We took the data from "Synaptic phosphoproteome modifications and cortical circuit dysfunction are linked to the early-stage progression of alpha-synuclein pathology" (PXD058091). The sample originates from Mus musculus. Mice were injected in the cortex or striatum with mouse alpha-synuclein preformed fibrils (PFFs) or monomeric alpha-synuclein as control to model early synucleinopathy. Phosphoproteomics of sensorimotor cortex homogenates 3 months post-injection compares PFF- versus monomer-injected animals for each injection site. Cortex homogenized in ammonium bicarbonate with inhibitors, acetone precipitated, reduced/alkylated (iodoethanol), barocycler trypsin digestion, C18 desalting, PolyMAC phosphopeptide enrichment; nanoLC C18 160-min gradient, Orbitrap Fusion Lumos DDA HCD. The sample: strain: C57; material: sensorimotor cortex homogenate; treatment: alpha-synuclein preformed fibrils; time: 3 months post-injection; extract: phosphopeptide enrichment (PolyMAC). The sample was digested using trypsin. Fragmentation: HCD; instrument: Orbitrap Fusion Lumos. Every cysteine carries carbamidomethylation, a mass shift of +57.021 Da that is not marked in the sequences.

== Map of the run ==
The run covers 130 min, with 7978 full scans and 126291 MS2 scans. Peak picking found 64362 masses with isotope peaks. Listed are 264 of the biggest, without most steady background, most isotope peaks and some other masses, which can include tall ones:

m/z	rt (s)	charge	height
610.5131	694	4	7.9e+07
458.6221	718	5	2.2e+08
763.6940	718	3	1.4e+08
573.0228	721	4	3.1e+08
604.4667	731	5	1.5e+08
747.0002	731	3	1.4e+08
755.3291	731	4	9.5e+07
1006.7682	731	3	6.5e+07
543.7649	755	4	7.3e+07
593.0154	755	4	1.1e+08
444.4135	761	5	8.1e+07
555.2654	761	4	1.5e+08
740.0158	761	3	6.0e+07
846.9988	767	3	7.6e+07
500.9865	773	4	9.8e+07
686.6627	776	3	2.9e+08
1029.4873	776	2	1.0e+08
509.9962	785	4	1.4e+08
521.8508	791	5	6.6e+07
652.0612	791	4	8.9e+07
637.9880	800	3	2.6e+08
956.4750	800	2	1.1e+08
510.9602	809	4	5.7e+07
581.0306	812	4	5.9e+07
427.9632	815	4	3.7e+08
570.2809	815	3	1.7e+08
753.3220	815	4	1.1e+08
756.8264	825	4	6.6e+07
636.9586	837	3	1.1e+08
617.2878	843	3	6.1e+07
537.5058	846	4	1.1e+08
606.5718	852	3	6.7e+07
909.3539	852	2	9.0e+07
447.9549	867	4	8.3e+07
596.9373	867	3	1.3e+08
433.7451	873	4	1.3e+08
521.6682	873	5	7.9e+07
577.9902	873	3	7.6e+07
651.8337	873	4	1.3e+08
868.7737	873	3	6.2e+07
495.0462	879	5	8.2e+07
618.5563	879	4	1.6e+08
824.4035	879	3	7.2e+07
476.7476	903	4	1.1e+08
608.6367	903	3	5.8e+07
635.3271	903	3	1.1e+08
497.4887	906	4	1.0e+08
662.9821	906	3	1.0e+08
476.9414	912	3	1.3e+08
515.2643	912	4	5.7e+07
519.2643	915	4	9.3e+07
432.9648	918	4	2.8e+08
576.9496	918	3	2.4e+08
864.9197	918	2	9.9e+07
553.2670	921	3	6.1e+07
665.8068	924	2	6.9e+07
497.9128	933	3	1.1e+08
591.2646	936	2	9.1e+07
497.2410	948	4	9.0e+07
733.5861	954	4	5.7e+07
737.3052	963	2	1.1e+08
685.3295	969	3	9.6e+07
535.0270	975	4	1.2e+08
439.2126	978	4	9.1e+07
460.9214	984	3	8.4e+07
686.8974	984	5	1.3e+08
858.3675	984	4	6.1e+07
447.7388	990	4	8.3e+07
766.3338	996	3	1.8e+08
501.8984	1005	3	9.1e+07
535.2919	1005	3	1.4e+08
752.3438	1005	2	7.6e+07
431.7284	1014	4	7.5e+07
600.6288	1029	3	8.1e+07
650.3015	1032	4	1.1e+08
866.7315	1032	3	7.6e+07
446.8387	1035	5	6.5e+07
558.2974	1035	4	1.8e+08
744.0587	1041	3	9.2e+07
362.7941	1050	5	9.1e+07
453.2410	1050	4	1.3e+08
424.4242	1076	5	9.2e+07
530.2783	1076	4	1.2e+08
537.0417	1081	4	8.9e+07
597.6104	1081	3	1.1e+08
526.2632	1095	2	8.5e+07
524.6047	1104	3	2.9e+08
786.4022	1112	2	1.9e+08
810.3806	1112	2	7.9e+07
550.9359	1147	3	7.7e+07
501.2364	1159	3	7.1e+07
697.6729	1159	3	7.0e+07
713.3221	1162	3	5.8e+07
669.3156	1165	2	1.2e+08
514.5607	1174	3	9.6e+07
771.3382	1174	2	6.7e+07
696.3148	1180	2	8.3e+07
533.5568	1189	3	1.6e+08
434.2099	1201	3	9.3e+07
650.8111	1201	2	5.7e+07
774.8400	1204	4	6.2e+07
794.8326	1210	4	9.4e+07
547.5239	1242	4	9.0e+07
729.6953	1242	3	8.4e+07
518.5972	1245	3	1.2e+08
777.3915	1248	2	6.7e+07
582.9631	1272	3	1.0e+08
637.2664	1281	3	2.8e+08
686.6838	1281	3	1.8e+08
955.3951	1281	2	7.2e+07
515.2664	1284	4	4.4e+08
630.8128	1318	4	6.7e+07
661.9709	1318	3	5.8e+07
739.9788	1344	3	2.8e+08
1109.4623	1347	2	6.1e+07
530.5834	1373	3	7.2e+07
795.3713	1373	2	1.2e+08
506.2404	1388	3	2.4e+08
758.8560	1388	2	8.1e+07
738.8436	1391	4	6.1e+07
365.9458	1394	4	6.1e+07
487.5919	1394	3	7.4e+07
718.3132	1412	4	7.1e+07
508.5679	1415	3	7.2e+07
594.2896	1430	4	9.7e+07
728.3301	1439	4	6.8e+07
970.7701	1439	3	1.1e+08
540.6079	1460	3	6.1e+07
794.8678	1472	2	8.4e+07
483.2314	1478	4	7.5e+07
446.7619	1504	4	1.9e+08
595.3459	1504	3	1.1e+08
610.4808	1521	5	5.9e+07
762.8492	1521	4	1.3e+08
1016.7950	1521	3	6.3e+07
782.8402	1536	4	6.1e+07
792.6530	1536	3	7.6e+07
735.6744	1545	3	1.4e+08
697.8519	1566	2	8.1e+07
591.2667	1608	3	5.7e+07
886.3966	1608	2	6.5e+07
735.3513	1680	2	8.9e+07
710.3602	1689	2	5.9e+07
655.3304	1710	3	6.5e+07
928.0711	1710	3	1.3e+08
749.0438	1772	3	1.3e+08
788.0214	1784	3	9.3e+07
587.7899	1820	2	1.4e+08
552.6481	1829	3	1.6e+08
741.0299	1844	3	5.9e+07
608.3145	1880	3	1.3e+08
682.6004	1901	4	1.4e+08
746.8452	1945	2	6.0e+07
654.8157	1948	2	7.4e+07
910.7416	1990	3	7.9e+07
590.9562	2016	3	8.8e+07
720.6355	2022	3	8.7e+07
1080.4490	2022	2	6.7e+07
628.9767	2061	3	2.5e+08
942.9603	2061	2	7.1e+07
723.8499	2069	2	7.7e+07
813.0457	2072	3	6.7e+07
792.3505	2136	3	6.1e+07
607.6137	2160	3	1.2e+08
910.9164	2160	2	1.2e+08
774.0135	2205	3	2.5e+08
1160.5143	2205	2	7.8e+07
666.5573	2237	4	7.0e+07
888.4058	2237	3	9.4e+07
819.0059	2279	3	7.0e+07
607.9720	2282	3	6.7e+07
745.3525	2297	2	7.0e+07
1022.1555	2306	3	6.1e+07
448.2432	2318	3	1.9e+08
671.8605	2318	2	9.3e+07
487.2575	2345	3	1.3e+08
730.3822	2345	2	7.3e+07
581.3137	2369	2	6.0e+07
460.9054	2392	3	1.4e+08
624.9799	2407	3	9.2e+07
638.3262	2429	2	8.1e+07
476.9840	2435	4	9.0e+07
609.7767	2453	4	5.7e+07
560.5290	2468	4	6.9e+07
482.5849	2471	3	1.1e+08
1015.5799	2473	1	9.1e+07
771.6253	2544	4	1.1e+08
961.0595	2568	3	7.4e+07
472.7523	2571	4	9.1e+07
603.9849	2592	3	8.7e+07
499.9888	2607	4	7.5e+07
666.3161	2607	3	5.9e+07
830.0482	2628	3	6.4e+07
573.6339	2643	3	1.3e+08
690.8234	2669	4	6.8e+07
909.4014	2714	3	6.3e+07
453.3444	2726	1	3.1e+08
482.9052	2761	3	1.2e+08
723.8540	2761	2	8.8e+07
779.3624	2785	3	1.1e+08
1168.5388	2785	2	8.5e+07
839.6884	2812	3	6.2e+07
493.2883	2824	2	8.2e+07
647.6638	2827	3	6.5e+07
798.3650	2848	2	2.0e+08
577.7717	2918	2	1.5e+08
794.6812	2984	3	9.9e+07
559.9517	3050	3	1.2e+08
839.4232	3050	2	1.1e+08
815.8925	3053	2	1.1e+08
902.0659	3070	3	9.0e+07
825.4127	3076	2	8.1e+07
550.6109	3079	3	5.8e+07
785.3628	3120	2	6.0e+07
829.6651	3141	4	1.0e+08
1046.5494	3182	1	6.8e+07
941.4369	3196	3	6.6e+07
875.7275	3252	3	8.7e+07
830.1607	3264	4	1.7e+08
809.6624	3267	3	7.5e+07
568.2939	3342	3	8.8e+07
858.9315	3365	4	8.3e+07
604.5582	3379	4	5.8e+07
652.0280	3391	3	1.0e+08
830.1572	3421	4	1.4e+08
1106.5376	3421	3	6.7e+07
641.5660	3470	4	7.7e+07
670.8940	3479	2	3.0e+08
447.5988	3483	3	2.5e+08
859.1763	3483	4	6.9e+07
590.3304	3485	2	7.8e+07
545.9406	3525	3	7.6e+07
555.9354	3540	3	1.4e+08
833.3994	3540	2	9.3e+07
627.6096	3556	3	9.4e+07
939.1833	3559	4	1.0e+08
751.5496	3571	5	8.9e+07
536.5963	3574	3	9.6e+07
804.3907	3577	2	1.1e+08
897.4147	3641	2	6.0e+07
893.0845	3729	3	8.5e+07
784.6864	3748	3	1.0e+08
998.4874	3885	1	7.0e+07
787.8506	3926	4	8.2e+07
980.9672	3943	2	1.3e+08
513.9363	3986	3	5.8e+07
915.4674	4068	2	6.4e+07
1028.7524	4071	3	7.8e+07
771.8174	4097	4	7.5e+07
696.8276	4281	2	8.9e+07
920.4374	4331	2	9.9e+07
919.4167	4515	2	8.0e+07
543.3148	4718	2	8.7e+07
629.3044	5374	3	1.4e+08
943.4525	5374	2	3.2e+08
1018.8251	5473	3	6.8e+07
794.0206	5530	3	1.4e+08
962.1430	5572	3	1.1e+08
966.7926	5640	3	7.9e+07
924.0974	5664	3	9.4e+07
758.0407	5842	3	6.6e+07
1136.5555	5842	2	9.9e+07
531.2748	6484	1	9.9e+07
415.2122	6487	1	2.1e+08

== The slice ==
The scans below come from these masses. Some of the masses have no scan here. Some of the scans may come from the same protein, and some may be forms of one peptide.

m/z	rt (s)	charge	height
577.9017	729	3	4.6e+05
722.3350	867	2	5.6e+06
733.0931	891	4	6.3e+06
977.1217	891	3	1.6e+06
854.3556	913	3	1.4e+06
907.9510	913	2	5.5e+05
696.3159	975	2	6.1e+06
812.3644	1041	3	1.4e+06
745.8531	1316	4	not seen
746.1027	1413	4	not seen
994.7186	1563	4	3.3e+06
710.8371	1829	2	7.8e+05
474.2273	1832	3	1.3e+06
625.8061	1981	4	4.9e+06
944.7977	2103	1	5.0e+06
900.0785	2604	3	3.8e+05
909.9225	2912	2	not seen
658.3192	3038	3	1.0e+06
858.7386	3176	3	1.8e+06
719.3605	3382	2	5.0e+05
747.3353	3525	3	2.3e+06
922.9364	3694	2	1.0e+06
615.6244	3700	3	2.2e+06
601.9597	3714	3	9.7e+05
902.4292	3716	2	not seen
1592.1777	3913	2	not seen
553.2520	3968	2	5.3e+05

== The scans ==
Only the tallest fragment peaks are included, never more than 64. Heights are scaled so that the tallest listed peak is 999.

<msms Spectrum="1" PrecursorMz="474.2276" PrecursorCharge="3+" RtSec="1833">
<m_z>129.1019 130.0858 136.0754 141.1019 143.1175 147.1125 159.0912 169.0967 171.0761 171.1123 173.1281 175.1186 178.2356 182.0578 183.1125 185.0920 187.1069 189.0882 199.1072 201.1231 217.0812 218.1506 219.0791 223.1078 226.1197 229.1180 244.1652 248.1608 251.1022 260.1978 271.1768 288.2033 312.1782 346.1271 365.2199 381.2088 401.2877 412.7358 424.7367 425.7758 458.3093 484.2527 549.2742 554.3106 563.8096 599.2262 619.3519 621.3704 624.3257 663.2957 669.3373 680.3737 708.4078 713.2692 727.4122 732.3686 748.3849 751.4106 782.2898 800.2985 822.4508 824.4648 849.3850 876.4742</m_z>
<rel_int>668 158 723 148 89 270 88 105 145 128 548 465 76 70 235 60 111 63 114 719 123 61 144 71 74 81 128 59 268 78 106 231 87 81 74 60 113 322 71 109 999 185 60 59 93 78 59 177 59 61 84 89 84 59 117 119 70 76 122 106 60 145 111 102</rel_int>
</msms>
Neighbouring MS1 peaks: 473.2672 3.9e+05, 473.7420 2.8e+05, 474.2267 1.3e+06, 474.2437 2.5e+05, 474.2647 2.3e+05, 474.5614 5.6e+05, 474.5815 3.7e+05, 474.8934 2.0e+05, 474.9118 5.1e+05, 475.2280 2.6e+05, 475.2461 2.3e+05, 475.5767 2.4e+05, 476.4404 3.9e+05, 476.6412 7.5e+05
Matched peaks: 175.1186 y1 | 288.2033 y2 | 401.2877 y3 | 458.3093 y4 | 621.3704 y5 | 708.4078 y6 | 822.4508 y7 | 599.2262 b5 | 713.2692 b6 | 800.2985 b7 | 271.1768 y2-NH3 | 782.2898 b7-H2O | 219.0791 a2 | 136.0754 imm Y
Sequences that fit:
#1 DMNHTNSYGIIR [0.99]
Source protein: Pre-mRNA-processing-splicing factor 8 (Prpf8, Q99PV0)

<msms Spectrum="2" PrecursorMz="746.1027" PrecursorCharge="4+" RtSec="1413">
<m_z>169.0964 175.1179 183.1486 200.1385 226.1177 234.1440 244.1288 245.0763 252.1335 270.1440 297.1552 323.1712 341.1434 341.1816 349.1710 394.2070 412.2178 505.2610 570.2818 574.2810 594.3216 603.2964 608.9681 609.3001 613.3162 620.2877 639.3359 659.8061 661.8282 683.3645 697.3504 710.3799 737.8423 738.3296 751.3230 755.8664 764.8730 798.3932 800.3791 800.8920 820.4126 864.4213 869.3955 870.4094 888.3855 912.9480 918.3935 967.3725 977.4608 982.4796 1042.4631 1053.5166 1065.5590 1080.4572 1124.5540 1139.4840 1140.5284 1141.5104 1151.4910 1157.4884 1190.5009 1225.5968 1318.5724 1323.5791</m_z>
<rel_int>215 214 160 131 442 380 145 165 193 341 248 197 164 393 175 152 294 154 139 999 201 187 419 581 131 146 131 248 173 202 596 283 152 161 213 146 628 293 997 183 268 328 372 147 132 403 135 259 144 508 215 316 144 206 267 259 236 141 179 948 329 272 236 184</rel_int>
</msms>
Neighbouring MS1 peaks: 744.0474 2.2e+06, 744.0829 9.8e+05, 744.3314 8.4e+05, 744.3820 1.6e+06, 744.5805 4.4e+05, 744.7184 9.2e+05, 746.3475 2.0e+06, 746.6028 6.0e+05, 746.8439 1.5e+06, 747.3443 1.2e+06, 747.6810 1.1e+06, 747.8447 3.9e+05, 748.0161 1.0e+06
Matched peaks: 505.2610 y4 | 620.2877 y5 | 751.3230 y6 | 888.3855 y7 | 1190.5009 y11 | 659.8061 y12²⁺ | 764.8730 y14²⁺ | 800.3791 y15²⁺ | 864.4213 y17²⁺ | 912.9480 y18²⁺ | 608.9681 y18³⁺ | 341.1816 b3 | 570.2818 b5 | 683.3645 b6 | 798.3932 b7 | 1042.4631 b9 | 1157.4884 b10 | 244.1288 y2-H2O | 755.8664 y14-H2O²⁺ | 1141.5104 y22-NH3²⁺ | 323.1712 b3-H2O | 226.1177 b4-H2O²⁺ | 1139.4840 b10-H2O | 169.0964 internal AP | 245.0763 internal DE | 297.1552 internal PGAA | 341.1434 internal PDQ | 394.2070 internal PGAAP | 609.3001 y18³⁺ 13C
Sequences that fit:
#1 KPDQTLDEDDPGAAPLKGSGTHMN[Deamidated]DKDK [0.98]
Source protein: Basigin (Bsg, P18572)

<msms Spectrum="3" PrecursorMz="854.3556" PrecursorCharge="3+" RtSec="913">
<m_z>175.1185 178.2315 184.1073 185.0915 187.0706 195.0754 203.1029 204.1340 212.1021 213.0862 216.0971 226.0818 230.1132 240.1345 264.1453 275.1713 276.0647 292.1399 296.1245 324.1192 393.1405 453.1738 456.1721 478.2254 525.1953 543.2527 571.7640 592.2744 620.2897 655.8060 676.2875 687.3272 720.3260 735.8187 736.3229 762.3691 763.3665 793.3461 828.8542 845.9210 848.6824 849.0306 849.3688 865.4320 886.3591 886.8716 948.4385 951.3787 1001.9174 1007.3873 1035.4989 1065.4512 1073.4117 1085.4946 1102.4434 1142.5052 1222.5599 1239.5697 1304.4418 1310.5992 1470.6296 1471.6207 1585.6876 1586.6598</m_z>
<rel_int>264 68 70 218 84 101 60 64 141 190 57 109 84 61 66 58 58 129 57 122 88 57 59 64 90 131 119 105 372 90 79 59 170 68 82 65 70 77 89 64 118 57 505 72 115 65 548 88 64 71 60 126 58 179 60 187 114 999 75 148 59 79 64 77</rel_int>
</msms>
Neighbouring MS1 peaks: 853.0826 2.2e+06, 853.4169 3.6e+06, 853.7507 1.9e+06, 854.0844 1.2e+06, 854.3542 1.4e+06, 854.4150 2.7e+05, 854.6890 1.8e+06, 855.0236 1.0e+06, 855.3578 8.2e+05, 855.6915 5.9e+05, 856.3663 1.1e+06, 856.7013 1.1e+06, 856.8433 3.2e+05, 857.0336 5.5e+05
Matched peaks: 175.1185 y1 | 478.2254 y4 | 592.2744 y5 | 720.3260 y6 | 849.3688 y7 | 948.4385 y8 | 1085.4946 y9 | 543.2527 y9²⁺ | 1142.5052 y10 | 571.7640 y10²⁺ | 1239.5697 y11 | 620.2897 y11²⁺ | 1310.5992 y12 | 655.8060 y12²⁺ | 1470.6296 y13 | 735.8187 y13²⁺ | 793.3461 y14²⁺ | 828.8542 y15²⁺ | 886.3591 y16²⁺ | 230.1132 b2 | 212.1021 b2-H2O | 213.0862 b2-NH3 | 456.1721 b4-NH3 | 1073.4117 b10-H2O | 848.6824 p-NH3³⁺ | 187.0706 internal DA | 216.0971 internal NT | 276.0647 internal DC | 292.1399 internal PGH | 736.3229 y13²⁺ 13C | 1471.6207 y13 13C
Sequences that fit:
#1 QTENSTEDADCAPGHVEQNTSDR [0.99]
Source protein: E3 ubiquitin-protein ligase Praja-2 (Pja2, Q80U04)

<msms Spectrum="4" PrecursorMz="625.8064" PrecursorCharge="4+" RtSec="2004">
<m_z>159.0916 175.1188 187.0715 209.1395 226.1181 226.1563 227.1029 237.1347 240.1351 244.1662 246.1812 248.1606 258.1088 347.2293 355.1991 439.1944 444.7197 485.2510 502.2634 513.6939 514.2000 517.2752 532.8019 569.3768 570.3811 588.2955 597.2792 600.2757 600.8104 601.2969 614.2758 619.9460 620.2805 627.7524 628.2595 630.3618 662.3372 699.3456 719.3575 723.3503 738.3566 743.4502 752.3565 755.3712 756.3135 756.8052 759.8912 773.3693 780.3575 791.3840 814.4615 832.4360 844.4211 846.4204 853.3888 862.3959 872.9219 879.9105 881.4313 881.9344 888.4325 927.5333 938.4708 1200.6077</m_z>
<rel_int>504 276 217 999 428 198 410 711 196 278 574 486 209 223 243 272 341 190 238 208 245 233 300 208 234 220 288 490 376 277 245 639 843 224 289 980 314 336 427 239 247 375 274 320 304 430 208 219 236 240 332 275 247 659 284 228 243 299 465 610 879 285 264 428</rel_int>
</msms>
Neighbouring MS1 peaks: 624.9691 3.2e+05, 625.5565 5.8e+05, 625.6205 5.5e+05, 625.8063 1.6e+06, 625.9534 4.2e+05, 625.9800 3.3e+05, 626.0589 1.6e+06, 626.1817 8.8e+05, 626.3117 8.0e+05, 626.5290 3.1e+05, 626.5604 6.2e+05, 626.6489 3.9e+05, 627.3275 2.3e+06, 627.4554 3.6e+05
Matched peaks: 246.1812 y2 | 662.3372 y6 | 791.3840 y7 | 888.4325 y8 | 444.7197 y8²⁺ | 881.4313 y16²⁺ | 237.1347 b2 | 439.1944 b4 | 738.3566 b6 | 853.3888 b7 | 773.3693 y7-H2O | 872.9219 y16-NH3²⁺ | 209.1395 a2 | 355.1991 internal KPE | 159.0916 imm W | 881.9344 y16²⁺ 13C
Sequences that fit:
#1 HVSDWLDETNKGTKPEGETEVK via the M+1 peak [0.75]
#2 HVSDWLDETN[Deamidated]KGTKPEGETEVK [0.15]
Source protein: Spermatid perinuclear RNA-binding protein (Strbp, Q91WM1)

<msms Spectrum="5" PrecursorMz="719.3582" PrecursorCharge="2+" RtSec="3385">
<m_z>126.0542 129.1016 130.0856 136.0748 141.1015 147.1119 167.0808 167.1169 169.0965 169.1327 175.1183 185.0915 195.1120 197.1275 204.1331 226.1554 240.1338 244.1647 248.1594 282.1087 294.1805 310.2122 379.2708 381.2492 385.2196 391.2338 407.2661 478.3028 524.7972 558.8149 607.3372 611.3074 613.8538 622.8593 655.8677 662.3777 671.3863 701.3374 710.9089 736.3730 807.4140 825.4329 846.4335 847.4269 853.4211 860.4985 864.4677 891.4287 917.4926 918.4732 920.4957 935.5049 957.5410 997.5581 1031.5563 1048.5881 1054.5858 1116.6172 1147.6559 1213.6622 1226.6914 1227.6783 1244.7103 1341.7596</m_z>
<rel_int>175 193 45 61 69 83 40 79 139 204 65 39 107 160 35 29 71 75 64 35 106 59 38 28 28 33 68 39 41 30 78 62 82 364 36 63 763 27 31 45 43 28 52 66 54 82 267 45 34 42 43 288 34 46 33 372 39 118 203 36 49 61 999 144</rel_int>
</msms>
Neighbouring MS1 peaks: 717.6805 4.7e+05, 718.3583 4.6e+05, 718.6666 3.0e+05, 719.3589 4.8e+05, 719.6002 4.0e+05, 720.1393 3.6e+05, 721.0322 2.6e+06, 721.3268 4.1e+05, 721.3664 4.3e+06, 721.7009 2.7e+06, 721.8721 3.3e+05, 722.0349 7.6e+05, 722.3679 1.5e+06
Matched peaks: nothing assigned
Sequences that fit: unassigned

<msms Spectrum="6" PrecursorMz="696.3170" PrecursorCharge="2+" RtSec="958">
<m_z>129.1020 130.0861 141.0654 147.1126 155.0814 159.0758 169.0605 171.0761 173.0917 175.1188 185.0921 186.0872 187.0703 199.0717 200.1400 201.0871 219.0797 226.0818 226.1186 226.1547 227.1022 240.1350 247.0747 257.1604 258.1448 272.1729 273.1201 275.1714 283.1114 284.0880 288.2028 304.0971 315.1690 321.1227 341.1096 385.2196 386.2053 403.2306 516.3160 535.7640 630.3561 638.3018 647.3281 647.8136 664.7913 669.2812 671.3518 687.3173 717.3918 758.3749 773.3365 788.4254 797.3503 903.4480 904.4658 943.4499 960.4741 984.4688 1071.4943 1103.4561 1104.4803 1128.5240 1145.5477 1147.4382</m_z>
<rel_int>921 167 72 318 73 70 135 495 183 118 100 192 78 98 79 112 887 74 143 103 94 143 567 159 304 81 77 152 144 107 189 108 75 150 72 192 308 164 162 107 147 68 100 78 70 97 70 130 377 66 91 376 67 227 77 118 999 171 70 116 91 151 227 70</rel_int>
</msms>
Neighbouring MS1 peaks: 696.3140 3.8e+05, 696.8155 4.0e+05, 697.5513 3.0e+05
Matched peaks: 147.1126 y1 | 275.1714 y2 | 403.2306 y3 | 516.3160 y4 | 630.3561 y5 | 717.3918 y6 | 788.4254 y7 | 903.4480 y8 | 960.4741 y9 | 1145.5477 y11 | 247.0747 b2 | 304.0971 b3 | 129.1020 y1-H2O | 130.0861 y1-NH3 | 257.1604 y2-H2O | 258.1448 y2-NH3 | 385.2196 y3-H2O | 386.2053 y3-NH3 | 943.4499 y9-NH3 | 535.7640 y10-H2O²⁺ | 1128.5240 y11-NH3 | 219.0797 a2 | 141.0654 internal AS-H2O | 159.0758 internal AS | 186.0872 internal GQ | 187.0703 internal DA | 273.1201 internal ASN | 315.1690 internal SNL
Sequences that fit:
#1 DMGQGDASNLQQK [0.99]
Source protein: Large neutral amino acids transporter small subunit 1 (Slc7a5, Q9Z127)

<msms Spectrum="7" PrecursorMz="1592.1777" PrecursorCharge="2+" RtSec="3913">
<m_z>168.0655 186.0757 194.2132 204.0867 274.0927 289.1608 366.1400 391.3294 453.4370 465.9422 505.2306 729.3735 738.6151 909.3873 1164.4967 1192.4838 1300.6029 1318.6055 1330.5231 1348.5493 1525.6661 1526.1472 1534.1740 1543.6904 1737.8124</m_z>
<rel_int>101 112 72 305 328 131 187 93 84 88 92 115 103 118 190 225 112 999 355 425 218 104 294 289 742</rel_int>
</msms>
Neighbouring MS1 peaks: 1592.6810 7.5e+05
Matched peaks: 289.1608 y2 | 505.2306 y4 | 1318.6055 y12 | 1543.6904 y14 | 1737.8124 y16 | 1192.4838 b11 | 1300.6029 y12-H2O | 1525.6661 y14-H2O | 1348.5493 b13-H3PO4 | 1164.4967 a11
Sequences that fit:
#1 SLTEMSSDFGHSS[Phospho]PPPQPPSMNSLSSENR [0.55]
#2 anything else [0.45]
Source protein: Ubiquitin carboxyl-terminal hydrolase CYLD (Cyld, Q80TQ2), if the peptide is right

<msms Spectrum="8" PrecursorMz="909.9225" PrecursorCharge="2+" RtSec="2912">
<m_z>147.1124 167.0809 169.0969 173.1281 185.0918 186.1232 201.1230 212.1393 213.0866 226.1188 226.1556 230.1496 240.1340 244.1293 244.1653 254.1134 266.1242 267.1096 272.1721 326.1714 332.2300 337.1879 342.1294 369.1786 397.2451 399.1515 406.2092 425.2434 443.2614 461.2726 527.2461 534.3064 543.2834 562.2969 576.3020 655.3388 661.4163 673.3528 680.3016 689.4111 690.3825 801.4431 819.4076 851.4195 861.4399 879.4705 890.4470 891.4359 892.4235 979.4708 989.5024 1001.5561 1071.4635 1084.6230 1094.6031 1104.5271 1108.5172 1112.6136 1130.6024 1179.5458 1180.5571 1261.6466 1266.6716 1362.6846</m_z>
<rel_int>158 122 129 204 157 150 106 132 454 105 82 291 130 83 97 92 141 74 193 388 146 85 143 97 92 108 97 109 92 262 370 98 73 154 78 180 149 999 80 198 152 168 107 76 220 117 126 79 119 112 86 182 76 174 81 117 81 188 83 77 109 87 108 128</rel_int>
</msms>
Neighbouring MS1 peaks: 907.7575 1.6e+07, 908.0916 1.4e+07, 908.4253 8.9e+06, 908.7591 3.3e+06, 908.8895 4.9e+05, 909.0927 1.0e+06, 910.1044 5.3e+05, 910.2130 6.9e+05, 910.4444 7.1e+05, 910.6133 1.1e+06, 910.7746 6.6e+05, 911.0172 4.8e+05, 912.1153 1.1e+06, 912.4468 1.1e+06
Matched peaks: 147.1124 y1 | 244.1653 y2 | 851.4195 y9 | 979.4708 y11 | 1108.5172 y12 | 1179.5458 y13 | 185.0918 b2 | 369.1786 b4 | 226.1556 y2-H2O | 167.0809 b2-H2O | 254.1134 b3-H2O | 244.1293 a3 | 1180.5571 y13 13C
Sequences that fit:
#1 PSSPAAEAEGASASSTSSPK [0.90]
Source protein: Myristoylated alanine-rich C-kinase substrate (Marcks, P26645)

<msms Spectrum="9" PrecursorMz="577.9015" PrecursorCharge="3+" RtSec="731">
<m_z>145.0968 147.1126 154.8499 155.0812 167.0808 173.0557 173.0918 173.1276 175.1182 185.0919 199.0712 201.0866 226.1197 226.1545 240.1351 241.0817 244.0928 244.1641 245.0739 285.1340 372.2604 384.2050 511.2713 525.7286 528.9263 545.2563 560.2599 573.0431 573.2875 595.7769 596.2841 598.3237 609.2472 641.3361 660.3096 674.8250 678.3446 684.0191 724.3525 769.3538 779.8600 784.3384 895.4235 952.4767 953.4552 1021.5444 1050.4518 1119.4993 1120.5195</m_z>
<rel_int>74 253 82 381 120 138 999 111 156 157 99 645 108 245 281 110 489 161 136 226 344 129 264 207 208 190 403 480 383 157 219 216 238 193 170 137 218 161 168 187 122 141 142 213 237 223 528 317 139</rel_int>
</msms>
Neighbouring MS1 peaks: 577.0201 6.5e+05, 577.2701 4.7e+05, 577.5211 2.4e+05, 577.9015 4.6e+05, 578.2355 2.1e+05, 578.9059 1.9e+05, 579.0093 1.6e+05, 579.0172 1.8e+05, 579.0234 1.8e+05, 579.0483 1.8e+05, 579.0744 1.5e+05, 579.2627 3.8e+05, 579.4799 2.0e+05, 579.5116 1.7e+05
Matched peaks: 147.1126 y1 | 372.2604 y3 | 769.3538 y6 | 609.2472 y10²⁺ | 201.0866 b2 | 1119.4993 y10-H3PO4 | 560.2599 y10-H3PO4²⁺ | 595.7769 y11-H3PO4²⁺ | 173.0918 a2 | 240.1351 internal AAP | 244.0928 internal DGA | 596.2841 y11-H3PO4²⁺ 13C
Sequences that fit:
#1 AEDGAAPS[Phospho]PSSET[Phospho]PKK [0.55]
#2 AEDGAAPS[Phospho]PSS[Phospho]ETPKK [0.15]
#3 AEDGAAPSPS[Phospho]SET[Phospho]PKK [0.05]
#4 AEDGAAPS[Phospho]PS[Phospho]SETPKK [0.05]
#5 anything else [0.20]
Source protein: Myristoylated alanine-rich C-kinase substrate (Marcks, P26645)

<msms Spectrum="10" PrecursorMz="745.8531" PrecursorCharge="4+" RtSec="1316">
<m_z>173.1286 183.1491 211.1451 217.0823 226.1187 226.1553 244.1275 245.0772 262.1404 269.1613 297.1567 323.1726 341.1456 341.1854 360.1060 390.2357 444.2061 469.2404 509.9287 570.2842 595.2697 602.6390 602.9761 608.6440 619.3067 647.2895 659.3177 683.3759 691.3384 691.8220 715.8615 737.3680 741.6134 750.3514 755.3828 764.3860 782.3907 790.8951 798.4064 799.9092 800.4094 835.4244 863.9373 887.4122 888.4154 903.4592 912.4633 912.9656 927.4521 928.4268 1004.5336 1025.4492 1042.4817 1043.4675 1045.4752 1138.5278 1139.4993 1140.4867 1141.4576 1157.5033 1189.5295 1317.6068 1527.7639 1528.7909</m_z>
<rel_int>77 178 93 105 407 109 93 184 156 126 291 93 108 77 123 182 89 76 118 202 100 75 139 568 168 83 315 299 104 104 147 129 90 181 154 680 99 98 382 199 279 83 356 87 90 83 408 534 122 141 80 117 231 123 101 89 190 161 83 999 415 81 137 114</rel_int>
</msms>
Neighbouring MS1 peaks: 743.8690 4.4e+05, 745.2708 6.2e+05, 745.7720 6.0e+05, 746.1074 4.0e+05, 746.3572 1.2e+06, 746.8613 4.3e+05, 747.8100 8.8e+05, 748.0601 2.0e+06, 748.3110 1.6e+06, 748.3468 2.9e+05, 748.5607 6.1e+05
Relative to scan 2, this peptide measures about 1.00 Da lighter. Recurring here: scan 2's b3, b5, b6, b7, b9 and b10. Moved by the same mass, divided by the ion's charge: scan 2's y12²⁺ to 659.3177, y14²⁺ to 764.3860, y17²⁺ to 863.9373, y18²⁺ to 912.4633, y18³⁺ to 608.6440.
Matched peaks: 262.1404 y2 | 390.2357 y3 | 619.3067 y5 | 750.3514 y6 | 887.4122 y7 | 444.2061 y7²⁺ | 1045.4752 y9 | 1189.5295 y11 | 595.2697 y11²⁺ | 1317.6068 y12 | 659.3177 y12²⁺ | 715.8615 y13²⁺ | 1527.7639 y14 | 764.3860 y14²⁺ | 509.9287 y14³⁺ | 799.9092 y15²⁺ | 835.4244 y16²⁺ | 863.9373 y17²⁺ | 912.4633 y18²⁺ | 608.6440 y18³⁺ | 226.1553 b2 | 341.1854 b3 | 469.2404 b4 | 570.2842 b5 | 683.3759 b6 | 798.4064 b7 | 927.4521 b8 | 1042.4817 b9 | 1157.5033 b10 | 691.8220 b13²⁺ | 244.1275 y2-H2O | 755.3828 y14-H2O²⁺ | 790.8951 y15-H2O²⁺ | 903.4592 y18-H2O²⁺ | 323.1726 b3-H2O | 226.1187 b4-H2O²⁺ | 1025.4492 b9-NH3 | 1139.4993 b10-H2O | 1140.4867 b10-NH3 | 647.2895 b12-H2O²⁺ | 741.6134 p-NH3⁴⁺ | 183.1491 internal PL-CO | 211.1451 internal PL | 217.0823 internal DE-CO | 245.0772 internal DE | 297.1567 internal PGAA | 341.1456 internal PDQ | 360.1060 internal DED | 800.4094 y15²⁺ 13C | 888.4154 y7 13C | 912.9656 y18²⁺ 13C
Sequences that fit:
#1 KPDQTLDEDDPGAAPLKGSGTHMNDKDK [0.99]
Source protein: Basigin (Bsg, P18572)

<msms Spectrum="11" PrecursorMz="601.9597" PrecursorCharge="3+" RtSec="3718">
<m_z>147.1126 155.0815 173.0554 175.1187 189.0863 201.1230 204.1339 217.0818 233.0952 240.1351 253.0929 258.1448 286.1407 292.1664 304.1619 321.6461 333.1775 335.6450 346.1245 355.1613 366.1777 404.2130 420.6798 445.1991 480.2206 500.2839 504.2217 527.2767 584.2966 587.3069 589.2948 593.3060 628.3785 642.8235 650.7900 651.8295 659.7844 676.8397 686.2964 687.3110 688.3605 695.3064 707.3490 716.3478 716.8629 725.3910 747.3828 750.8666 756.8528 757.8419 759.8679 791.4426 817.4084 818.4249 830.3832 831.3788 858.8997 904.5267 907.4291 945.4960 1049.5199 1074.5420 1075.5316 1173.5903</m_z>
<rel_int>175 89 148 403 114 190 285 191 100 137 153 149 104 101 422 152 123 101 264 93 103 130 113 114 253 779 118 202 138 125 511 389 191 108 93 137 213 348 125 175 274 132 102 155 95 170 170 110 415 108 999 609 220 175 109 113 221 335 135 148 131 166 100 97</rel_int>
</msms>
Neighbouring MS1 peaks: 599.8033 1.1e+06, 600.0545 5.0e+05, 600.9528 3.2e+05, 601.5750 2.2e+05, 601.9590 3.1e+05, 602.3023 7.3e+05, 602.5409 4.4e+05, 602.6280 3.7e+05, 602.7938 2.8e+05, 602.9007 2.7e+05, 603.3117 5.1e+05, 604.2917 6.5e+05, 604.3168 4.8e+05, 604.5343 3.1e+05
Matched peaks: 147.1126 y1 | 204.1339 y2 | 333.1775 y3 | 404.2130 y4 | 589.2948 y6 | 688.3605 y7 | 817.4084 y8 | 945.4960 y9 | 1074.5420 y10 | 587.3069 y11²⁺ | 651.8295 y12²⁺ | 716.3478 y13²⁺ | 759.8679 y14²⁺ | 173.0554 b2 | 286.1407 b3 | 642.8235 y12-H2O²⁺ | 707.3490 y13-H2O²⁺ | 750.8666 y14-H2O²⁺ | 355.1613 b4-H2O | 258.1448 a3 | 346.1245 internal SEE
Sequences that fit:
#1 DGLSEEVEKEVGQAEGK [0.99]
Source protein: Endoplasmic reticulum membrane adapter protein XK (Xk, Q9QXY7)
Probably co-isolated: DHINLPGFCGQNPLRGPNDER, charge 4, m/z 602.29; its peaks: 175.1187 y1 | 253.0929 b2 | 304.1619 y2 | 366.1777 b3 | 480.2206 b4 | 593.3060 b5 | 747.3828 b7

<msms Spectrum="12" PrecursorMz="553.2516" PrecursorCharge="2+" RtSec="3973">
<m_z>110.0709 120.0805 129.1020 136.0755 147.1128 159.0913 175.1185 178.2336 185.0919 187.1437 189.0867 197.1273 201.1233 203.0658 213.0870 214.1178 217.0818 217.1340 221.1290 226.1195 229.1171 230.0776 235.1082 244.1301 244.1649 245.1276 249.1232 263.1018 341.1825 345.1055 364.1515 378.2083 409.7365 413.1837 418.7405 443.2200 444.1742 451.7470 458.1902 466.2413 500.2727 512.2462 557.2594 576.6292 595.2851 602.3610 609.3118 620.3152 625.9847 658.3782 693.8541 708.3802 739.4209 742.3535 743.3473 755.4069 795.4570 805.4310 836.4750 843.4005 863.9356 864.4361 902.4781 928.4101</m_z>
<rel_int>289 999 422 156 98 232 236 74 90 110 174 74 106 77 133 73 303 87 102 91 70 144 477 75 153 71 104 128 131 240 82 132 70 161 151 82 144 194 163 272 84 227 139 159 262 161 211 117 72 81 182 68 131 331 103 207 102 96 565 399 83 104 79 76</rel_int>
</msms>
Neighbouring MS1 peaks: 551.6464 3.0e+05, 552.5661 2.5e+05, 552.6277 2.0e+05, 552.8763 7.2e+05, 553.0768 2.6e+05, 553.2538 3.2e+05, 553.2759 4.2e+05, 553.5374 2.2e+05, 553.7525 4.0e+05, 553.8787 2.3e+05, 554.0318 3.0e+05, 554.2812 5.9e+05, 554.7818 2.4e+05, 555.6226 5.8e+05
Matched peaks: 175.1185 y1 | 466.2413 y4 | 595.2851 y5 | 742.3535 y6 | 843.4005 y7 | 263.1018 b2 | 364.1515 b3 | 245.1276 y2-NH3 | 235.1082 a2 | 120.0805 imm F
Sequences that fit:
#1 DFTFEGFSR [0.99]
Source protein: Protein zer-1 homolog (Zer1, Q80ZJ6)

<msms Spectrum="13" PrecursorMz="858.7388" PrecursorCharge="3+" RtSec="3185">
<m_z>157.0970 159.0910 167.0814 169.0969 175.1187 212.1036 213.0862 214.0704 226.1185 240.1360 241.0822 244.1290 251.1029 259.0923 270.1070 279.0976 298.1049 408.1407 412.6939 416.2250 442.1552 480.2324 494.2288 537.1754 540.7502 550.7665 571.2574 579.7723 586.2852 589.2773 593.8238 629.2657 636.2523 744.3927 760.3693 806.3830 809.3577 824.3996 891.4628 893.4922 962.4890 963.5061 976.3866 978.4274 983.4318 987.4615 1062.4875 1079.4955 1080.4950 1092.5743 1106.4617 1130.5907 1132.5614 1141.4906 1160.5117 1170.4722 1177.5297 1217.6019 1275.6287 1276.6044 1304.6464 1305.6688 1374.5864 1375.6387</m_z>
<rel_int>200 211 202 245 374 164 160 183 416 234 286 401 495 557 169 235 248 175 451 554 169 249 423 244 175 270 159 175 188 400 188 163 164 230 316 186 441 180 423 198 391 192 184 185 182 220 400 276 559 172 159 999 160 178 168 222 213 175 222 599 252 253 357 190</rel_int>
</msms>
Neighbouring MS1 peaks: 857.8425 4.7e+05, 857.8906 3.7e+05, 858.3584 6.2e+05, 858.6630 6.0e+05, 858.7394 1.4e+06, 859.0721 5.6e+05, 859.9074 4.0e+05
Matched peaks: 175.1187 y1 | 416.2250 y4 | 744.3927 y7 | 891.4628 y8 | 962.4890 y9 | 1130.5907 y11 | 1217.6019 y12 | 1304.6464 y13 | 1079.4955 b20²⁺ | 412.6939 b8-H3PO4²⁺ | 987.4615 b9-H3PO4 | 494.2288 b9-H3PO4²⁺ | 550.7665 b10-H3PO4²⁺ | 586.2852 b11-H3PO4²⁺
Sequences that fit:
#1 ASPQHS[Phospho]PHYLASSPAAFNTLPSGR via the M+1 peak [0.55]
#2 AS[Phospho]PQHSPHYLASSPAAFNTLPSGR via the M+1 peak [0.30]
Source protein: Nuclear pore membrane glycoprotein 210 (Nup210, Q9QY81)

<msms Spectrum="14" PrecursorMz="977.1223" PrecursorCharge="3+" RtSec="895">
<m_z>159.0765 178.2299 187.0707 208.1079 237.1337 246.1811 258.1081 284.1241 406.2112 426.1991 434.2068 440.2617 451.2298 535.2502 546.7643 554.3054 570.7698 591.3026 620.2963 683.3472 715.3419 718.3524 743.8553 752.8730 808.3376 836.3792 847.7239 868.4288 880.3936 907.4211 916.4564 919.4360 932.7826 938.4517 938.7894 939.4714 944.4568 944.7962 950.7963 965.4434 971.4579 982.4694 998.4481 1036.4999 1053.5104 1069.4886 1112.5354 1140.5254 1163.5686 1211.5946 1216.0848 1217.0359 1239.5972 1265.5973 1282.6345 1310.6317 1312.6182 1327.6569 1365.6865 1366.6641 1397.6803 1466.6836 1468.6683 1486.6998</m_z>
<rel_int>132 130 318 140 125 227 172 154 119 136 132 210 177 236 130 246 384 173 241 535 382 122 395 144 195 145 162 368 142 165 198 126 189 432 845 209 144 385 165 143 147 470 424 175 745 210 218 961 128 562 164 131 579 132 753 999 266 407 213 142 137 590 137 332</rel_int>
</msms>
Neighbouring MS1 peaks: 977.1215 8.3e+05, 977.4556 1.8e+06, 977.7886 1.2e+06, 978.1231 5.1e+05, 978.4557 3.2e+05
Matched peaks: 246.1811 y2 | 440.2617 y4 | 554.3054 y5 | 683.3472 y6 | 406.2112 y7²⁺ | 868.4288 y8 | 982.4694 y9 | 1053.5104 y10 | 591.3026 y11²⁺ | 1365.6865 y13 | 187.0707 b2 | 258.1081 b3 | 715.3419 b7 | 998.4481 b10 | 1069.4886 b11 | 535.2502 b11²⁺ | 1140.5254 b12 | 570.7698 b12²⁺ | 1239.5972 b13 | 620.2963 b13²⁺ | 1310.6317 b14 | 1397.6803 b15 | 965.4434 y9-NH3 | 426.1991 b9-H2O²⁺ | 1466.6836 b16-H3PO4 | 159.0765 a2 | 1112.5354 a12 | 1211.5946 a13 | 1282.6345 a14 | 944.4568 p-H3PO4³⁺ | 237.1337 internal HV | 284.1241 internal PGE | 944.7962 p-H3PO4³⁺ 13C
Sequences that fit:
#1 GEATAERPGEAAVASS[Phospho]PSKANGQENGHVK [0.90]
#2 GEATAERPGEAAVAS[Phospho]SPSKANGQENGHVK [0.05]
Source protein: Myristoylated alanine-rich C-kinase substrate (Marcks, P26645)

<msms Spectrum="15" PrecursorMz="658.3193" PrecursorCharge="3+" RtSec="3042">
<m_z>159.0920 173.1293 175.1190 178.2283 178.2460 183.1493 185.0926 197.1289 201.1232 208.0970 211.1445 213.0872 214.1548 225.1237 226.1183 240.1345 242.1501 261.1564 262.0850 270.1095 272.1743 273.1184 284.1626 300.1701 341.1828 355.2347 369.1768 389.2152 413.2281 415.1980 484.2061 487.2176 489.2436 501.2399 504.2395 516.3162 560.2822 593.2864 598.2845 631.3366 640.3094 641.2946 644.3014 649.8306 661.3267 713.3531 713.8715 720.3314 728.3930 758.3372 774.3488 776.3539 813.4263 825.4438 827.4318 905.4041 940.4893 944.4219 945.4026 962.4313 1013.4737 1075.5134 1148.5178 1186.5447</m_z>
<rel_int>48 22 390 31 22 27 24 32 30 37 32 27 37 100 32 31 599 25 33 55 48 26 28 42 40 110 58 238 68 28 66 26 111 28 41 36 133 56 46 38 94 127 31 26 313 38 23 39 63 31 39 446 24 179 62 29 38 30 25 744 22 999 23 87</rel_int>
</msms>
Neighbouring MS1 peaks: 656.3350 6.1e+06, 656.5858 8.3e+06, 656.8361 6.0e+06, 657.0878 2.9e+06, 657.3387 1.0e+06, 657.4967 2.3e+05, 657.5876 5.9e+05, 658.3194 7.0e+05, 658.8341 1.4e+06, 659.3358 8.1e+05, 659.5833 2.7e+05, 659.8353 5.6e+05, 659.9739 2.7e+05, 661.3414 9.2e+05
Matched peaks: 175.1190 y1 | 516.3162 y4 | 631.3366 y5 | 728.3930 y6 | 825.4438 y7 | 413.2281 y7²⁺ | 940.4893 y8 | 774.3488 b7 | 1148.5178 b10 | 273.1184 y2-NH3 | 226.1183 b2-H2O | 720.3314 b13-H2O²⁺
Sequences that fit:
#1 KDGENVMMKDPPDLLDR [0.90]
Source protein: Spermatid perinuclear RNA-binding protein (Strbp, Q91WM1)
Probably co-isolated: LQIWDTAGQER, charge 2, m/z 658.83; its peaks: 242.1501 b2 | 355.2347 b3 | 489.2436 y4 | 560.2822 y5 | 661.3267 y6 | 776.3539 y7 | 962.4313 y8 | 1075.5134 y9

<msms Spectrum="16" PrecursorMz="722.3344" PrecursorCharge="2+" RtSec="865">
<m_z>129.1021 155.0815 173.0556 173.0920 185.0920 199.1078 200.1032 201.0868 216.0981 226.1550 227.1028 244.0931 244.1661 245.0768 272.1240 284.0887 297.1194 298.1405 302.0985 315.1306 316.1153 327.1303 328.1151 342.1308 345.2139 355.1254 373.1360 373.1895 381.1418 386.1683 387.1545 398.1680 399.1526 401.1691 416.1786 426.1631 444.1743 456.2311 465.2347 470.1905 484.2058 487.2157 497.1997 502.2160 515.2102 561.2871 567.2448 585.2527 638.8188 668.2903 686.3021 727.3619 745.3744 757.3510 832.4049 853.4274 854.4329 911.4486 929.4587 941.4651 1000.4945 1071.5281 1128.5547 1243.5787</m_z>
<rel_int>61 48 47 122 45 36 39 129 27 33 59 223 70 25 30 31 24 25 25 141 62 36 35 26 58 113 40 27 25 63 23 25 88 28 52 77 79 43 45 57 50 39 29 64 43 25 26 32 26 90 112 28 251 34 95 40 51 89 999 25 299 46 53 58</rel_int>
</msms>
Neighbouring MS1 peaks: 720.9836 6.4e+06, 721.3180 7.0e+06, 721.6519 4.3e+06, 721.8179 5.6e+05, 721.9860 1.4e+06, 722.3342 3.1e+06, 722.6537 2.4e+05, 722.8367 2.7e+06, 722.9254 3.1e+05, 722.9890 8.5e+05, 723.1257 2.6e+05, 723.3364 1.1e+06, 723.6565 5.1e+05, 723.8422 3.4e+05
Matched peaks: 244.1661 y2 | 345.2139 y3 | 561.2871 y5 | 745.3744 y7 | 373.1895 y7²⁺ | 832.4049 y8 | 929.4587 y9 | 465.2347 y9²⁺ | 1000.4945 y10 | 1071.5281 y11 | 1128.5547 y12 | 1243.5787 y13 | 201.0868 b2 | 316.1153 b3 | 373.1360 b4 | 444.1743 b5 | 515.2102 b6 | 129.1021 y1-H2O | 226.1550 y2-H2O | 727.3619 y7-H2O | 911.4486 y9-H2O | 456.2311 y9-H2O²⁺ | 355.1254 b4-H2O | 426.1631 b5-H2O | 497.1997 b6-H2O | 173.0920 a2 | 416.1786 a5 | 487.2157 a6 | 173.0556 internal DG | 185.0920 internal PS | 199.1078 internal TP | 200.1032 internal GAA | 244.0931 internal DGA | 245.0768 internal ED | 272.1240 internal SPS | 284.0887 internal EDG-H2O | 302.0985 internal EDG | 315.1306 internal DGAA | 401.1691 internal PSSE | 502.2160 internal PSSET | 585.2527 internal PSPSSE
Sequences that fit:
#1 AEDGAAPSPSSETPK [0.99]
Source protein: Myristoylated alanine-rich C-kinase substrate (Marcks, P26645)

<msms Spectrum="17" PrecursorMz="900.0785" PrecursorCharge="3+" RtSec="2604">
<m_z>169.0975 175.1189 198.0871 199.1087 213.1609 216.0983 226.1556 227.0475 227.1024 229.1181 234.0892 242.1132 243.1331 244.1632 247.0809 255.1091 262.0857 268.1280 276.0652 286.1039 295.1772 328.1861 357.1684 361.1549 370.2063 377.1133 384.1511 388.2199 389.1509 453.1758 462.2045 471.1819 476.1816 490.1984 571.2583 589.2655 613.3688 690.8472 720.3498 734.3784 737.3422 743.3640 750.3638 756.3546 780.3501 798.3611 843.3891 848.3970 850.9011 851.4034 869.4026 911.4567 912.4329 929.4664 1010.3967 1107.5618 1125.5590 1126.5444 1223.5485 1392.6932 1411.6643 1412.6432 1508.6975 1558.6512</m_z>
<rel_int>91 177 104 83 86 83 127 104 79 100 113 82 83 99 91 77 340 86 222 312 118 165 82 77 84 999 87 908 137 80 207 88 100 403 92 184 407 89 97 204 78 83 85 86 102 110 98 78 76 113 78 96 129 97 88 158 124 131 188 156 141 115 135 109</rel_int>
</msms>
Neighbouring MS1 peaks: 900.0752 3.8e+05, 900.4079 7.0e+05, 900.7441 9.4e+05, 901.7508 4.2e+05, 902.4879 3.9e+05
Matched peaks: 388.2199 y4 | 613.3688 y6 | 1223.5485 y11 | 1508.6975 y14 | 798.3611 y15²⁺ | 262.0857 b2 | 377.1133 b3 | 490.1984 b4 | 589.2655 b5 | 370.2063 y4-H2O | 1010.3967 y9-NH3 | 571.2583 b5-H2O | 234.0892 a2 | 462.2045 a4 | 198.0871 internal SQ-H2O | 199.1087 internal PT | 213.1609 internal IV | 216.0983 internal SQ | 226.1556 internal PK | 229.1181 internal DI | 242.1132 internal PGS | 243.1331 internal IE | 276.0652 internal CD | 328.1861 internal DIV | 389.1509 internal CDI
Sequences that fit:
#1 TCDIVIEGSQSPTSPVCSS[Phospho]PKPGSK [0.75]
#2 TCDIVIEGSQSPTSPVCS[Phospho]SPKPGSK [0.15]
Source protein: F-box only protein 10 (Fbxo10, Q7TQF2)

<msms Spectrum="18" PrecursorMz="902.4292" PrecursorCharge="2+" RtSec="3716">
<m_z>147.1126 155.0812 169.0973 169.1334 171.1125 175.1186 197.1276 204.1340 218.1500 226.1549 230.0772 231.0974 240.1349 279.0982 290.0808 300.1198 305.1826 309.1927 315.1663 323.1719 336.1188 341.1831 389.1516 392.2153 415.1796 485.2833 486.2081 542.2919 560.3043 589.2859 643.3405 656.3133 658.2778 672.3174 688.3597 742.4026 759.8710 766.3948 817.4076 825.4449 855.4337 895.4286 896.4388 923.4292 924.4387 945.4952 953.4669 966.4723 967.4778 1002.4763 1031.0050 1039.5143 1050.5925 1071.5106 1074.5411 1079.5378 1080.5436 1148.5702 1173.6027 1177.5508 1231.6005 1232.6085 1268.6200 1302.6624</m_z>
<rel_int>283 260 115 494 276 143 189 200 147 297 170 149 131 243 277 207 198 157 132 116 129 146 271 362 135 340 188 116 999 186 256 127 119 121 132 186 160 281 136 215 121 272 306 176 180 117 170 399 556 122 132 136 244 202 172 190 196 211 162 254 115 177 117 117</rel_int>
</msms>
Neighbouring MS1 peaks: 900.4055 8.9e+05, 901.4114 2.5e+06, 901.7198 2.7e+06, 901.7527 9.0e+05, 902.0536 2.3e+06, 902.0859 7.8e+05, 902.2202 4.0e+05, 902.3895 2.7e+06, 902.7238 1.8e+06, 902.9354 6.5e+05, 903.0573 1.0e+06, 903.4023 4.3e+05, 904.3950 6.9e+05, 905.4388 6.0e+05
The same neutral mass as scan 11, at another charge and at about the same time. Recurring here: scan 11's y1, y2, y6, y7, y8, y9, y10 and y14²⁺.
Matched peaks: 147.1126 y1 | 204.1340 y2 | 589.2859 y6 | 688.3597 y7 | 817.4076 y8 | 945.4952 y9 | 1074.5411 y10 | 1173.6027 y11 | 1302.6624 y12 | 759.8710 y14²⁺ | 315.1663 y3-H2O
Sequences that fit:
#1 DGLSEEVEKEVGQAEGK [0.90]
Source protein: Endoplasmic reticulum membrane adapter protein XK (Xk, Q9QXY7)

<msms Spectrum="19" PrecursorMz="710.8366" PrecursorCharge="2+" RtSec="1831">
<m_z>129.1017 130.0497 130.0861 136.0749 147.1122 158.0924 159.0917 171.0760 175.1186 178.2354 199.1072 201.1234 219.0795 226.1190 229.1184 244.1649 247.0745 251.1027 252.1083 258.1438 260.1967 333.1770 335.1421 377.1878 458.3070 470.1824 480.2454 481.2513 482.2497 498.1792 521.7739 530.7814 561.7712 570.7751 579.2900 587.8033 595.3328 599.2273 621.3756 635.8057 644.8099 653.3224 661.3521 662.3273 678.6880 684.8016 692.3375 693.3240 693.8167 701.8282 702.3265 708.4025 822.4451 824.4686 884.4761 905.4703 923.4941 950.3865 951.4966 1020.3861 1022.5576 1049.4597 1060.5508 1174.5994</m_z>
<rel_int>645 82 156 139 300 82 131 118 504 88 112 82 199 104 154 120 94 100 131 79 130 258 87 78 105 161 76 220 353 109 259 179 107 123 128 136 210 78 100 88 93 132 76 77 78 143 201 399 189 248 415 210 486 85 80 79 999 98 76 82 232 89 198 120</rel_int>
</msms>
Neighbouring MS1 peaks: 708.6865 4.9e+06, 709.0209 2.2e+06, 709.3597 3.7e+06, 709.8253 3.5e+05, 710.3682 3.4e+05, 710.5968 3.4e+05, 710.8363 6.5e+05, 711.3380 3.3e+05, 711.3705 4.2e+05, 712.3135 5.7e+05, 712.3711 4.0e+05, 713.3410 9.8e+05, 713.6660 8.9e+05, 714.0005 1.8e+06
The same neutral mass as scan 1, at another charge and at about the same time. The peaks in common include that scan's b5, y1, y4, y5, y6 and y7.
Matched peaks: 175.1186 y1 | 458.3070 y4 | 621.3756 y5 | 708.4025 y6 | 822.4451 y7 | 923.4941 y8 | 1060.5508 y9 | 530.7814 y9²⁺ | 1174.5994 y10 | 587.8033 y10²⁺ | 653.3224 y11²⁺ | 247.0745 b2 | 498.1792 b4 | 599.2273 b5 | 1020.3861 b9 | 158.0924 y1-NH3 | 905.4703 y8-H2O | 521.7739 y9-H2O²⁺ | 579.2900 y10-NH3²⁺ | 644.8099 y11-NH3²⁺ | 219.0795 a2 | 470.1824 a4 | 701.8282 p-H2O²⁺ | 702.3265 p-NH3²⁺ | 251.1027 internal SY | 252.1083 internal NH | 136.0749 imm Y
Sequences that fit:
#1 DMNHTNSYGIIR [0.99]
Source protein: Pre-mRNA-processing-splicing factor 8 (Prpf8, Q99PV0)

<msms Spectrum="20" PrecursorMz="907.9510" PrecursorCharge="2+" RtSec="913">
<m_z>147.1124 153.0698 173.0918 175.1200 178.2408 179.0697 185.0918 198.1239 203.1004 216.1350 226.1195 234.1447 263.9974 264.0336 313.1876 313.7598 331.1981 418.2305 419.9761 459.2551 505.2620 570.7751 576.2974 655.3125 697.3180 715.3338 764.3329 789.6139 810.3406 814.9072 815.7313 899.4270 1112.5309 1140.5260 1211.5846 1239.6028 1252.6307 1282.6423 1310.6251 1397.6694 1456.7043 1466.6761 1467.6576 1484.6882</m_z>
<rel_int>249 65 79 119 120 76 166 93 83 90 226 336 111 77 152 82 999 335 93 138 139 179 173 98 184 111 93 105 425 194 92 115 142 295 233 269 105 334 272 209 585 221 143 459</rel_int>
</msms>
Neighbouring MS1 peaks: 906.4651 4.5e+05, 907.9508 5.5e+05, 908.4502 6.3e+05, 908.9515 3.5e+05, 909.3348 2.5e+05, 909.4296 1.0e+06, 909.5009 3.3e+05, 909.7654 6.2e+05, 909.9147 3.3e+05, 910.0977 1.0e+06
Relative to scan 14, this peptide measures about 1114.46 Da lighter. Recurring here: that scan's b7, b12, b12²⁺, b13, b14 and b15.
Matched peaks: 147.1124 y1 | 234.1447 y2 | 331.1981 y3 | 418.2305 y4 | 505.2620 y5 | 576.2974 y6 | 814.9072 y17²⁺ | 715.3338 b7 | 1140.5260 b12 | 570.7751 b12²⁺ | 1239.6028 b13 | 1310.6251 b14 | 1397.6694 b15 | 1484.6882 b16 | 216.1350 y2-H2O | 313.1876 y3-H2O | 697.3180 b7-H2O | 1466.6761 b16-H2O | 1467.6576 b16-NH3 | 1112.5309 a12 | 1282.6423 a14 | 1456.7043 a16 | 899.4270 p-NH3²⁺ | 173.0918 internal AT | 185.0918 internal SP
Sequences that fit:
#1 GEATAERPGEAAVASSPSK [0.99]
Source protein: Myristoylated alanine-rich C-kinase substrate (Marcks, P26645)

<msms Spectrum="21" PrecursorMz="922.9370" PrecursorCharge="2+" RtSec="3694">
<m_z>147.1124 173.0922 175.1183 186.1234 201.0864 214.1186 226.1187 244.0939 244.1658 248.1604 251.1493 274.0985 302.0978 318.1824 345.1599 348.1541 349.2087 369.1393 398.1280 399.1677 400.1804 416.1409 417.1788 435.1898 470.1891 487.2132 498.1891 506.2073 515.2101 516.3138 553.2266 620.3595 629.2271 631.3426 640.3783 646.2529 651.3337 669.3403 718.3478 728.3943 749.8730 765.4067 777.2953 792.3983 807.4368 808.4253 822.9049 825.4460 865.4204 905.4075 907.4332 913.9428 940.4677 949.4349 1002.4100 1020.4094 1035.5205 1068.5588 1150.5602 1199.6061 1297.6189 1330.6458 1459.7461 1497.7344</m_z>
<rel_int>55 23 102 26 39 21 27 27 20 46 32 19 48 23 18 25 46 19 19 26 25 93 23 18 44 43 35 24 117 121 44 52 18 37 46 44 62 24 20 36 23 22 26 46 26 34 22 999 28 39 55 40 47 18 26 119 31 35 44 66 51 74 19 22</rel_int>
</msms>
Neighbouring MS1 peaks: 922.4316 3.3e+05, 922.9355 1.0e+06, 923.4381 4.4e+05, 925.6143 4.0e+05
Compared with scan 15, this peptide measures about 128.08 Da lighter. Shared peaks include scan 15's y1, y4, y5, y6, y7 and y8.
Matched peaks: 175.1183 y1 | 516.3138 y4 | 631.3426 y5 | 728.3943 y6 | 825.4460 y7 | 940.4677 y8 | 1068.5588 y9 | 1199.6061 y10 | 1330.6458 y11 | 865.4204 y15²⁺ | 302.0978 b3 | 416.1409 b4 | 515.2101 b5 | 646.2529 b6 | 777.2953 b7 | 1020.4094 b9 | 807.4368 y7-H2O | 808.4253 y7-NH3 | 398.1280 b4-H2O | 498.1891 b5-NH3 | 629.2271 b6-NH3 | 1002.4100 b9-H2O | 274.0985 a3 | 487.2132 a5 | 186.1234 internal NV-CO | 214.1186 internal NV | 244.0939 internal EN | 345.1599 internal NVM | 400.1804 internal GENV | 506.2073 internal MMKD | 651.3337 internal PPDLLD
Sequences that fit:
#1 DGENVMMKDPPDLLDR [0.90]
Source protein: Spermatid perinuclear RNA-binding protein (Strbp, Q91WM1)
Probably co-isolated: EAFSLFDKDGDGTITTK, charge 2, m/z 922.95; its peaks: 147.1124 y1 | 201.0864 b2 | 248.1604 y2 | 348.1541 b3 | 349.2087 y3 | 435.1898 b4 | 620.3595 y6 | 907.4332 y9 | 1150.5602 y11 | 1297.6189 y12 | 1497.7344 y14

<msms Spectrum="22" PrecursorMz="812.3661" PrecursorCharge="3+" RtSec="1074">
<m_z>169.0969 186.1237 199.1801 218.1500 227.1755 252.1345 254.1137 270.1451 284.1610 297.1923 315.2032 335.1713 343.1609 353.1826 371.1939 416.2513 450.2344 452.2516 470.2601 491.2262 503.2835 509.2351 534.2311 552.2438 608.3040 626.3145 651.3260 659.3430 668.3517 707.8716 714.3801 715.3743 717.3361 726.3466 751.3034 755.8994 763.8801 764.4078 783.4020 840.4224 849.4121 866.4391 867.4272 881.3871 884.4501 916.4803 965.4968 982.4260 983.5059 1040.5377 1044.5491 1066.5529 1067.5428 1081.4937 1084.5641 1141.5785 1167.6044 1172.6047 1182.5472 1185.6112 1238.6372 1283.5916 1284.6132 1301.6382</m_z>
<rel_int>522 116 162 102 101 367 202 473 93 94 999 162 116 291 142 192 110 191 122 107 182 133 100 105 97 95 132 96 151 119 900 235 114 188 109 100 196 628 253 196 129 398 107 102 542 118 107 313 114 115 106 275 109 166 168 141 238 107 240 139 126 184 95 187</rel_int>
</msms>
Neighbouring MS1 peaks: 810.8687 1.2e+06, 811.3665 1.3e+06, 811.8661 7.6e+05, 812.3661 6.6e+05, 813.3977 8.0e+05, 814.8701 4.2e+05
Matched peaks: nothing assigned
Sequences that fit: none found

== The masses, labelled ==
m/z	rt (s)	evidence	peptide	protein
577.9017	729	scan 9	AEDGAAPS[Phospho]PSSET[Phospho]PKK (site uncertain)	Marcks
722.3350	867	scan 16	AEDGAAPSPSSETPK	Marcks
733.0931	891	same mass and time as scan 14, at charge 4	GEATAERPGEAAVASS[Phospho]PSKANGQENGHVK (site uncertain)	Marcks
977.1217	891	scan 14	GEATAERPGEAAVASS[Phospho]PSKANGQENGHVK (site uncertain)	Marcks
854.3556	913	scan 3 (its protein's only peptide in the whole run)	QTENSTEDADCAPGHVEQNTSDR	Pja2 (rests on one peptide)
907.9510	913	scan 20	GEATAERPGEAAVASSPSK	Marcks
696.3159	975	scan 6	DMGQGDASNLQQK	Slc7a5
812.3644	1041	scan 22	no label	-
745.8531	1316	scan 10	KPDQTLDEDDPGAAPLKGSGTHMNDKDK	Bsg
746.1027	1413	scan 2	KPDQTLDEDDPGAAPLKGSGTHMN[Deamidated]DKDK	Bsg
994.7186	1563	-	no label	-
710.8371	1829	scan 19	DMNHTNSYGIIR	Prpf8
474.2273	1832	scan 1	DMNHTNSYGIIR	Prpf8
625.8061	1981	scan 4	HVSDWLDETNKGTKPEGETEVK via the M+1 peak (uncertain)	Strbp
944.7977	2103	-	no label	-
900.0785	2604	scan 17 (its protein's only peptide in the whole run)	TCDIVIEGSQSPTSPVCSS[Phospho]PKPGSK (site uncertain)	Fbxo10 (rests on one peptide)
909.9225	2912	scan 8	PSSPAAEAEGASASSTSSPK	Marcks
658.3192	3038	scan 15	KDGENVMMKDPPDLLDR	Strbp
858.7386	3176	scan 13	ASPQHS[Phospho]PHYLASSPAAFNTLPSGR via the M+1 peak (site uncertain)	Nup210
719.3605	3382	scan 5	no label	-
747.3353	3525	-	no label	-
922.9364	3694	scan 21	DGENVMMKDPPDLLDR	Strbp
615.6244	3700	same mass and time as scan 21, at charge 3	DGENVMMKDPPDLLDR	Strbp
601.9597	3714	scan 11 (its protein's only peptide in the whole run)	DGLSEEVEKEVGQAEGK	Xk (rests on one peptide)
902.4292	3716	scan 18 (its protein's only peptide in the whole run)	DGLSEEVEKEVGQAEGK	Xk (rests on one peptide)
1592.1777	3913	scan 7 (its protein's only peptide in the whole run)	SLTEMSSDFGHSS[Phospho]PPPQPPSMNSLSSENR (uncertain)	Cyld, if the peptide is right (rests on one peptide)
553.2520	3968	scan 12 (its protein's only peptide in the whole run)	DFTFEGFSR	Zer1 (rests on one peptide)

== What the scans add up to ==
- Scans 4, 15 and 21: 3 peptides of Spermatid perinuclear RNA-binding protein (Strbp, Q91WM1). These scans cover residues 44-65 and 176-192 of its 672 residues.
- Scans 8, 9, 14, 16 and 20: 5 peptides of Myristoylated alanine-rich C-kinase substrate (Marcks, P26645). These scans cover residues 12-40 and 111-146 of its 309 residues.